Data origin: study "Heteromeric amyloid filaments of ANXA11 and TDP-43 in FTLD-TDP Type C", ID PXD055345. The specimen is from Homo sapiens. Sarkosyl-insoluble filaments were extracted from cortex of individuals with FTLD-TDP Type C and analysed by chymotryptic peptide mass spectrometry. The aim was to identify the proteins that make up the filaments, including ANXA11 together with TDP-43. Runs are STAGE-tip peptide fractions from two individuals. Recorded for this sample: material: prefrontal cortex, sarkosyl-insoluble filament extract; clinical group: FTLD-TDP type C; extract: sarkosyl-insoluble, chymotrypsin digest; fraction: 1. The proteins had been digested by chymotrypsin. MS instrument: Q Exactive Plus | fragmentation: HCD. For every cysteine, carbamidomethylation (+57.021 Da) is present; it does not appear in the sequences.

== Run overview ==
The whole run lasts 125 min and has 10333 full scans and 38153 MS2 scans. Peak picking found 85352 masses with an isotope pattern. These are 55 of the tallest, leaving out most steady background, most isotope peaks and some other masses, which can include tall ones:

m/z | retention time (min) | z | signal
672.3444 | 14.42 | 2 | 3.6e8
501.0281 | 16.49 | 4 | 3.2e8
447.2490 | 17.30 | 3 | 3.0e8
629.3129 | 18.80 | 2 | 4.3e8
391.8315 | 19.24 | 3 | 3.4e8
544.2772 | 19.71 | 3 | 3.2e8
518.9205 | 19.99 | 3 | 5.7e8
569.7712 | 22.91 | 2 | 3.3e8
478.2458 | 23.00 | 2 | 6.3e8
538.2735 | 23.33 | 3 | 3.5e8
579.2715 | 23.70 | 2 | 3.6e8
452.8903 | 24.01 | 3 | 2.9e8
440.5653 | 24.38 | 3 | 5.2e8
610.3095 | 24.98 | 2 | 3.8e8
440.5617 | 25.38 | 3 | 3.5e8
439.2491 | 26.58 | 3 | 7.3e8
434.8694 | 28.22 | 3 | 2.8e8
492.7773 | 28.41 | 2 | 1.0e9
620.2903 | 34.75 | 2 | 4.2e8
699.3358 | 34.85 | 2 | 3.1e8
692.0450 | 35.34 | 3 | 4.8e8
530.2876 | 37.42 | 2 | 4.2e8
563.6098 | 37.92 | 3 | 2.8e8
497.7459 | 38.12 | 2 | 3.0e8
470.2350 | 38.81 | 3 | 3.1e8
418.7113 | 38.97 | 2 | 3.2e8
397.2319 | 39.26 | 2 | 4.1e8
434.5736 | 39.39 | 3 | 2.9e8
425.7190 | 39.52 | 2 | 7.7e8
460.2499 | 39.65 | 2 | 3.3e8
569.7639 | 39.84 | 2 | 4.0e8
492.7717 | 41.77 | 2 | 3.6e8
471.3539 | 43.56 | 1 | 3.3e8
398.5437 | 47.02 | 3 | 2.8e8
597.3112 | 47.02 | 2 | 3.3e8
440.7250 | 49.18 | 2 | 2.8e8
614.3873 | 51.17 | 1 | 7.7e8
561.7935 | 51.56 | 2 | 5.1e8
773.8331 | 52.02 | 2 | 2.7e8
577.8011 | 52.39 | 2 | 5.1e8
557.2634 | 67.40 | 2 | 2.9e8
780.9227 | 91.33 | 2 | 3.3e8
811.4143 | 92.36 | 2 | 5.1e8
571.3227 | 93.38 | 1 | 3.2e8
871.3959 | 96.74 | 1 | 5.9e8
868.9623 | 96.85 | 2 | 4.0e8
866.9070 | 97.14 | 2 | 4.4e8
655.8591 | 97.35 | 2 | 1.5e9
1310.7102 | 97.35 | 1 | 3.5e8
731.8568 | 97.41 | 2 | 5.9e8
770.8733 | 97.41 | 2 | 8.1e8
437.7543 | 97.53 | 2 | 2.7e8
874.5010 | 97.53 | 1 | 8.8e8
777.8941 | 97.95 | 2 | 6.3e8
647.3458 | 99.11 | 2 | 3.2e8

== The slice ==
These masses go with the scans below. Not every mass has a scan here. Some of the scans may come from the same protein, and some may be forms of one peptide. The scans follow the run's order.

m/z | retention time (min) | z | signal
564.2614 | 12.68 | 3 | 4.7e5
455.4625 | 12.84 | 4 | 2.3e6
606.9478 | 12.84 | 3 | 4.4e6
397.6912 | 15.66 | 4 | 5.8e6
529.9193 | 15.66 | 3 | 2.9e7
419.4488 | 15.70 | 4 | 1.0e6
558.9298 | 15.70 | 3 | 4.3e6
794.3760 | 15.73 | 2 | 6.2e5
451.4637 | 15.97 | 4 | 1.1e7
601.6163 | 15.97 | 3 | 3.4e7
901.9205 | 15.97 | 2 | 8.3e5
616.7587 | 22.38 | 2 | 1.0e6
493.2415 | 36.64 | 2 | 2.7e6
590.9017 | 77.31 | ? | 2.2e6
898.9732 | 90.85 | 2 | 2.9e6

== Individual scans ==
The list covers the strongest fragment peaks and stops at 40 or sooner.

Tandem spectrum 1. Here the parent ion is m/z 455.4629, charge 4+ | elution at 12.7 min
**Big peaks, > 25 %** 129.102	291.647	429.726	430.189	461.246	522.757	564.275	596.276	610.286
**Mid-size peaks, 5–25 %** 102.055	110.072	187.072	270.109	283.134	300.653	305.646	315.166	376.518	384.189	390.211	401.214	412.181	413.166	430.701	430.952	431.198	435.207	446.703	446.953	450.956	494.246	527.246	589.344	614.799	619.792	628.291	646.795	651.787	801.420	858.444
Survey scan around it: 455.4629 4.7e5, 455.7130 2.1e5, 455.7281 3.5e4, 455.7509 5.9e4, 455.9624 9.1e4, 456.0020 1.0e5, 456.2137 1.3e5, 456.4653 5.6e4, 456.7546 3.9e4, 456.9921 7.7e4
Best candidate: KADDPTM[+15.9949]GEGPDKARSQ (very strong)
Annotated peaks: {"Imm-E": 102.055, "internal AD": 187.072, "internal GPD": 270.109, "b6-18^2": 305.646, "b3": 315.166, "y3": 390.211, "y7^2": 401.214, "b4-18": 412.181, "b4-17": 413.166, "y8^2": 429.726, "b4": 430.189, "prec-18^4": 450.956, "y4": 461.246, "y9^2": 494.246, "y10^2": 522.757, "b5": 527.246, "y11-64^2": 564.275, "y5": 589.344, "y11^2": 596.276, "b6-18": 610.286, "y12-64^2": 614.799, "b6": 628.291, "y12^2": 646.795, "y7": 801.420, "y8": 858.444}

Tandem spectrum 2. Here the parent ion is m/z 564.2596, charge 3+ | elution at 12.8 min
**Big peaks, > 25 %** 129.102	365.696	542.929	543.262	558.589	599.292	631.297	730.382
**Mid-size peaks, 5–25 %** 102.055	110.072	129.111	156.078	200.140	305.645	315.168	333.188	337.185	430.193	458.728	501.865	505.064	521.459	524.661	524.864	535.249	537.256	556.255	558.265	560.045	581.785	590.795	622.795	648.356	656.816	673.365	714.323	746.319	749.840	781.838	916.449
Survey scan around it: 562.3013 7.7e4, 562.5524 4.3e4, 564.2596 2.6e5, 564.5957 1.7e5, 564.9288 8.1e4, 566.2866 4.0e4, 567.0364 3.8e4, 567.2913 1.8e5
Against scan 1, this peptide measures about 128.07 Da lighter. The peaks in common include that scan's b3 and b4. Shifted by that mass, divided by the ion's charge: scan 1's y4 to 333.188 (y3 here), y7 to 673.365 (y6 here), y7^2 to 337.185 (y6^2 here), y8 to 730.382 (y7 here), y8^2 to 365.696 (y7^2 here).
Best candidate: KADDPTM[+15.9949]GEGPDKARS (very strong)
Annotated peaks: {"Imm-E": 102.055, "b2": 200.140, "b6-18^2": 305.645, "b3": 315.168, "y3": 333.188, "y6^2": 337.185, "y7^2": 365.696, "b4": 430.193, "y9^2": 458.728, "prec-64^3": 542.929, "prec-64^3 iso1": 543.262, "prec-17^3": 558.589, "y12^2": 631.297, "y6": 673.365, "y14-64^2": 714.323, "y7": 730.382, "y14^2": 746.319, "y15-64^2": 749.840, "y15^2": 781.838, "y9": 916.449}

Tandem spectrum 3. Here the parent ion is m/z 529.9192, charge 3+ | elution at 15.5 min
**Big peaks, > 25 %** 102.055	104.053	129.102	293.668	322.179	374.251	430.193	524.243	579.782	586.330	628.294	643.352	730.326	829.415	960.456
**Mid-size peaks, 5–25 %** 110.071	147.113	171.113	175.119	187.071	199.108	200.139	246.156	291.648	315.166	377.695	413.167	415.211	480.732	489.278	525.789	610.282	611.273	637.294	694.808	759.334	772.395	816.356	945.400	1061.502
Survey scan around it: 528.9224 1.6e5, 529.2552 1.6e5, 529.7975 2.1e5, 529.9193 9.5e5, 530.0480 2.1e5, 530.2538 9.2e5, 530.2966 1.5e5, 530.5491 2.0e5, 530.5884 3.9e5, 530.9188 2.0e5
Compared with scan 2, this peptide measures about 103.02 Da lighter. The peaks in common include that scan's b2, b3 and b4. Shifted by that mass, divided by the ion's charge: scan 2's y12^2 to 579.782 (y11^2 here), y14^2 to 694.808 (y13^2 here), y15^2 to 730.326 (y14^2 here).
Best candidate: KADDPTMGEGPDKAR (very strong)
Annotated peaks: {"Imm-E": 102.055, "Imm-M": 104.053, "internal PT-28": 171.113, "y1": 175.119, "internal AD": 187.071, "internal PT": 199.108, "b2": 200.139, "y2": 246.156, "y5^2": 293.668, "b3": 315.166, "y6^2": 322.179, "y3": 374.251, "y7-18^2": 377.695, "b4-17": 413.167, "y8^2": 415.211, "b4": 430.193, "y9^2": 480.732, "y4": 489.278, "prec-17^3": 524.243, "y11^2": 579.782, "y5": 586.330, "b6-18": 610.282, "b6": 628.294, "y12^2": 637.294, "y6": 643.352, "y13^2": 694.808, "y14^2": 730.326, "b7": 759.334, "y7": 772.395, "b8": 816.356, "y8": 829.415, "b9": 945.400, "y9": 960.456, "y10": 1061.502}

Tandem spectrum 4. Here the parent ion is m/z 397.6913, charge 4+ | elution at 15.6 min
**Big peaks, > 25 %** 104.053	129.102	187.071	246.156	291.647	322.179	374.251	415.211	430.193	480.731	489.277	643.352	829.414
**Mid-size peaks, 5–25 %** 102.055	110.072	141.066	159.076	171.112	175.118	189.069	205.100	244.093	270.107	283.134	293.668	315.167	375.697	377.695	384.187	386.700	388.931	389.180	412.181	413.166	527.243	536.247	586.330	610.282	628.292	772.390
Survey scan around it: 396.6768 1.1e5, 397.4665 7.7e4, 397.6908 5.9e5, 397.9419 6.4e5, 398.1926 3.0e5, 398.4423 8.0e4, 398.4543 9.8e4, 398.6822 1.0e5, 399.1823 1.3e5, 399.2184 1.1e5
The same neutral mass as scan 3, in a different charge state and at about the same time. The peaks in common include that scan's y5, y5^2, y6, y6^2, y7, y8, y8^2 and y9^2.
Best candidate: KADDPTMGEGPDKAR (very strong)
Annotated peaks: {"Imm-E": 102.055, "Imm-M": 104.053, "internal AD-28": 159.076, "y1": 175.118, "internal AD": 187.071, "internal MG": 189.069, "internal GEG": 244.093, "y2": 246.156, "internal GPD": 270.107, "y5^2": 293.668, "b3": 315.167, "y6^2": 322.179, "y3": 374.251, "y7-18^2": 377.695, "y7^2": 386.700, "b4-18": 412.181, "b4-17": 413.166, "y8^2": 415.211, "b4": 430.193, "y9^2": 480.731, "y4": 489.277, "b5": 527.243, "y5": 586.330, "b6-18": 610.282, "b6": 628.292, "y6": 643.352, "y7": 772.390, "y8": 829.414}

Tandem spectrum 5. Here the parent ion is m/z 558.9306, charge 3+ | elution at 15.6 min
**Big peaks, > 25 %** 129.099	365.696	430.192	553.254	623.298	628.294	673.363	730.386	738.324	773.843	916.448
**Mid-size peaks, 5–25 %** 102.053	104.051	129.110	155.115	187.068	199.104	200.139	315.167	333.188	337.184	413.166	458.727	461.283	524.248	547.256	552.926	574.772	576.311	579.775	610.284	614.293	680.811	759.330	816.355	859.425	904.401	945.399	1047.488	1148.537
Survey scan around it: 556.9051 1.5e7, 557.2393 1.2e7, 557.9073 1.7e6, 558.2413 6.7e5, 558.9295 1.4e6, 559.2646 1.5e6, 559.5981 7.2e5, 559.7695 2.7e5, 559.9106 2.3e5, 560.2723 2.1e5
Relative to scan 2, the neutral mass is about 15.99 Da lighter. Recurring here: scan 2's b4, y3, y6, y6^2, y7, y7^2, y9 and y9^2. Shifted by that mass, divided by the ion's charge: scan 2's y12^2 to 623.298, y14^2 to 738.324, y15^2 to 773.843.
Best candidate: KADDPTMGEGPDKARS (very strong)
Annotated peaks: {"Imm-M": 104.051, "b2": 200.139, "b3": 315.167, "y3": 333.188, "y6^2": 337.184, "y7^2": 365.696, "b4-17": 413.166, "b4": 430.192, "y9^2": 458.727, "y4": 461.283, "y10^2": 524.248, "prec-18^3": 552.926, "prec-17^3": 553.254, "y11^2": 574.772, "y5": 576.311, "b6-18": 610.284, "y12-18^2": 614.293, "y12^2": 623.298, "b6": 628.294, "y6": 673.363, "y13^2": 680.811, "y7": 730.386, "y14^2": 738.324, "b7": 759.330, "y15^2": 773.843, "b8": 816.355, "y8": 859.425, "y9": 916.448, "b9": 945.399, "y10": 1047.488, "y11": 1148.537}

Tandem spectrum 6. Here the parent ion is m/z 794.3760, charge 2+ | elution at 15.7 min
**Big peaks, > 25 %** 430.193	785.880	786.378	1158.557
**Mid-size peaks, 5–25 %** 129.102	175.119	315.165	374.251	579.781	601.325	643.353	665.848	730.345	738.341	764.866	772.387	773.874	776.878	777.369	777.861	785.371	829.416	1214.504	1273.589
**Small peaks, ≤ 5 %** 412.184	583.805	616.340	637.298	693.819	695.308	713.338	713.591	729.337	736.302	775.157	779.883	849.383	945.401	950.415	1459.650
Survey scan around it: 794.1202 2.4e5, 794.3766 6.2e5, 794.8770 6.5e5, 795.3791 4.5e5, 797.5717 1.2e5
Same neutral mass as scan 4, in a different charge state and at about the same time. Shared peaks include that scan's b3, b4, y1, y3, y6, y7 and y8.
Best candidate: KADDPTMGEGPDKAR (very strong)
Annotated peaks: {"y1": 175.119, "b3": 315.165, "y3": 374.251, "b4-18": 412.184, "b4": 430.193, "y11^2": 579.781, "y12^2": 637.298, "y6": 643.353, "y7": 772.387, "prec-18^2": 785.371, "y8": 829.416, "b9": 945.401, "y11": 1158.557, "b12": 1214.504, "y12": 1273.589, "y14": 1459.650}

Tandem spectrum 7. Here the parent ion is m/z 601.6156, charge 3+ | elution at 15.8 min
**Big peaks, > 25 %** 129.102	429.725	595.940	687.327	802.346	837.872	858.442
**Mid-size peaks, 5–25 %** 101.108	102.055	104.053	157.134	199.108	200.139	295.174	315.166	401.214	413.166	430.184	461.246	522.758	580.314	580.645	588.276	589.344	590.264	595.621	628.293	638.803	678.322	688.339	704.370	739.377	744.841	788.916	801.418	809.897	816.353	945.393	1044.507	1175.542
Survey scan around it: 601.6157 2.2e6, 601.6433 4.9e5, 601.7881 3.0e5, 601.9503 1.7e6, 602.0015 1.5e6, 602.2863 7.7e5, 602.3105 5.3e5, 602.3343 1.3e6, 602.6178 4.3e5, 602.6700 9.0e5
Compared with scan 1, the neutral mass is about 16.00 Da lighter. The peaks in common include scan 1's b6, y4, y5, y7, y7^2, y8, y8^2 and y10^2. Shifted by that mass, divided by the ion's charge: scan 1's y11^2 to 588.276, y12^2 to 638.803.
Best candidate: KADDPTMGEGPDKARSQ (very strong)
Annotated peaks: {"a1": 101.108, "Imm-E": 102.055, "Imm-M": 104.053, "internal PT": 199.108, "b2": 200.139, "y5^2": 295.174, "b3": 315.166, "y7^2": 401.214, "b4-17": 413.166, "y8^2": 429.725, "y4": 461.246, "y10^2": 522.758, "y11^2": 588.276, "y5": 589.344, "prec-17^3": 595.940, "b6": 628.293, "y12^2": 638.803, "y13-18^2": 678.322, "y13^2": 687.327, "y6": 704.370, "y14^2": 744.841, "y7": 801.418, "y15^2": 802.346, "b8": 816.353, "y16^2": 837.872, "y8": 858.442, "b9": 945.393, "y10": 1044.507, "y11": 1175.542}

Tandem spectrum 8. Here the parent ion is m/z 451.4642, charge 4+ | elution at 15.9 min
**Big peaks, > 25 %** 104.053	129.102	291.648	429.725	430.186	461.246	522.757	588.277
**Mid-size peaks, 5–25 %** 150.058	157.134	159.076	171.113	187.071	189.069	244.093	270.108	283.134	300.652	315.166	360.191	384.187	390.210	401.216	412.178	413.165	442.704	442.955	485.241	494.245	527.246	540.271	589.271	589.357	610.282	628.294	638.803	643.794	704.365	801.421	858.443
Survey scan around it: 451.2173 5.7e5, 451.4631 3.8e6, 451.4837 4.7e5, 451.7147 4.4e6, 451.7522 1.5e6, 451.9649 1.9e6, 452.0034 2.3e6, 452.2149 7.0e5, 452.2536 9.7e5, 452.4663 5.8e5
Same neutral mass as scan 7, at another charge and at about the same time. The peaks in common include that scan's y6, y7, y7^2, y8, y8^2, y10^2, y11^2 and y12^2.
Best candidate: KADDPTMGEGPDKARSQ (very strong)
Annotated peaks: {"Imm-M": 104.053, "internal AD-28": 159.076, "internal AD": 187.071, "internal MG": 189.069, "internal GEG": 244.093, "internal GPD": 270.108, "b3": 315.166, "y3": 390.210, "y7^2": 401.216, "b4-18": 412.178, "b4-17": 413.165, "y8^2": 429.725, "y4": 461.246, "y9-18^2": 485.241, "y9^2": 494.245, "y10^2": 522.757, "b5": 527.246, "y11^2": 588.277, "b6-18": 610.282, "b6": 628.294, "y12^2": 638.803, "y6": 704.365, "y7": 801.421, "y8": 858.443}

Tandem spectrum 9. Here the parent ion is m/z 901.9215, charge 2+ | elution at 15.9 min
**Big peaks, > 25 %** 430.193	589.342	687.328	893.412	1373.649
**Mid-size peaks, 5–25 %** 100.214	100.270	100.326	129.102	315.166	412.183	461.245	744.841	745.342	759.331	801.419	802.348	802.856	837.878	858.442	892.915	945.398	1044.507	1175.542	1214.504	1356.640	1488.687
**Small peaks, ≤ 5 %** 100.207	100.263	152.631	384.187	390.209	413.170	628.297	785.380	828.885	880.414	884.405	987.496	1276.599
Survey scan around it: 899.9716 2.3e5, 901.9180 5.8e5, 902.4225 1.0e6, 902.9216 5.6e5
Same neutral mass as scan 8, in a different charge state and at about the same time. The peaks in common include scan 8's b3, b6, y3, y4, y7 and y8.
Best candidate: KADDPTMGEGPDKARSQ (very strong)
Annotated peaks: {"b3": 315.166, "y3": 390.209, "b4-18": 412.183, "b4-17": 413.170, "b4": 430.193, "y4": 461.245, "y5": 589.342, "b6": 628.297, "y13^2": 687.328, "y14^2": 744.841, "y14^2 iso1": 745.342, "b7": 759.331, "b15^2": 785.380, "y7": 801.419, "y15^2": 802.348, "y15^2 iso1": 802.856, "b16^2": 828.885, "y16^2": 837.878, "y8": 858.442, "prec-18^2": 892.915, "prec-17^2": 893.412, "b9": 945.398, "y9": 987.496, "y10": 1044.507, "y11": 1175.542, "b12": 1214.504, "y12": 1276.599, "y13-17": 1356.640, "y13": 1373.649, "y14": 1488.687}

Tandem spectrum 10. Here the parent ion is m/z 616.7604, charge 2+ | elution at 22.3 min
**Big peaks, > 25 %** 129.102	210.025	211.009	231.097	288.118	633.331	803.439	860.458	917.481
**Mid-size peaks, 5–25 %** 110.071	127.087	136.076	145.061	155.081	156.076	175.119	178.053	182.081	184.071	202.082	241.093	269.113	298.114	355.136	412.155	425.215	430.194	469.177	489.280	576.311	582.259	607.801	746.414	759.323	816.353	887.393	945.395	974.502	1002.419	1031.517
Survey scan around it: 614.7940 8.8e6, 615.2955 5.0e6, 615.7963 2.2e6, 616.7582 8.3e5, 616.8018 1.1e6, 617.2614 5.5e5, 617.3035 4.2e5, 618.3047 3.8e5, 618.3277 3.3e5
Compared with scan 3, this peptide measures about 355.23 Da lighter. The peaks in common include scan 3's b4, b8 and b9. Moved by the same mass: scan 3's y5 to 231.097 (y2 here), y6 to 288.118 (y3 here).
Best candidate: KADDPTMGEGPD (strong)
Annotated peaks: {"y2": 231.097, "y3": 288.118, "b4": 430.194, "b8": 816.353, "b9": 945.395, "b10": 1002.419}

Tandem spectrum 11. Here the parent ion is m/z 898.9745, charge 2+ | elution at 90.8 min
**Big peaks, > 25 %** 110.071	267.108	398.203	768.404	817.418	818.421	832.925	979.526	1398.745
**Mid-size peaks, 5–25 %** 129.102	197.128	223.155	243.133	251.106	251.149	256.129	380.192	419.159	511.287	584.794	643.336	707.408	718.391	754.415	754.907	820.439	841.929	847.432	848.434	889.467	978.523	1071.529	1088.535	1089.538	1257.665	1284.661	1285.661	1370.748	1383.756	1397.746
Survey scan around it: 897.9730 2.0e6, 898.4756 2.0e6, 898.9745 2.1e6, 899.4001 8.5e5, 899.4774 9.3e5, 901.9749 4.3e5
Best candidate: ILDRGFDPSSPVLHEL at M+2 (strong)
Annotated peaks: {"Imm-H": 110.071, "internal PV": 197.128, "internal LH-28": 223.155, "y2-18": 243.133, "internal LH": 251.149, "internal HE": 267.108, "y3-18": 380.192, "y3": 398.203, "y4": 511.287, "y6": 707.408, "b7": 817.418, "b7 iso1": 818.421, "prec-17^2": 889.467, "y9": 978.523, "y9 iso1": 979.526, "b10": 1088.535, "b10 iso1": 1089.538, "b12": 1284.661, "b12 iso1": 1285.661, "b13": 1397.746, "b13 iso1": 1398.745}

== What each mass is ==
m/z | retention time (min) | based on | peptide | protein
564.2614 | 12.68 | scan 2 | KADDPTM[+15.9949]GEGPDKARS | STXBP1
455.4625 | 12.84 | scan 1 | KADDPTM[+15.9949]GEGPDKARSQ | STXBP1
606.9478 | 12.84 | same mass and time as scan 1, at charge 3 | KADDPTM[+15.9949]GEGPDKARSQ | STXBP1
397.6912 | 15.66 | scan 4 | KADDPTMGEGPDKAR | STXBP1
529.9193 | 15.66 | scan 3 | KADDPTMGEGPDKAR | STXBP1
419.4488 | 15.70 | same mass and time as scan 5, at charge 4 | KADDPTMGEGPDKARS | STXBP1
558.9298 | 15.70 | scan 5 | KADDPTMGEGPDKARS | STXBP1
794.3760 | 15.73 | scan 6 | KADDPTMGEGPDKAR | STXBP1
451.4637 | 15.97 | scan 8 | KADDPTMGEGPDKARSQ | STXBP1
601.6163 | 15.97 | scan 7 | KADDPTMGEGPDKARSQ | STXBP1
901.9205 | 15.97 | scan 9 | KADDPTMGEGPDKARSQ | STXBP1
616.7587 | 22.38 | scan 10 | KADDPTMGEGPD | STXBP1
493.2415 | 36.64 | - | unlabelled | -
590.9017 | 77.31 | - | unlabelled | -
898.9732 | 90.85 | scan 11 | ILDRGFDPSSPVLHEL at M+2 | STXBP1

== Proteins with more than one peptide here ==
- Scans 1, 2, 3, 4, 5, 6, 7, 8, 9, 10 and 11: 5 peptides of Syntaxin-binding protein 1 (STXBP1, P61764). These scans cover residues 213-229 and 232-247 of its 594 residues.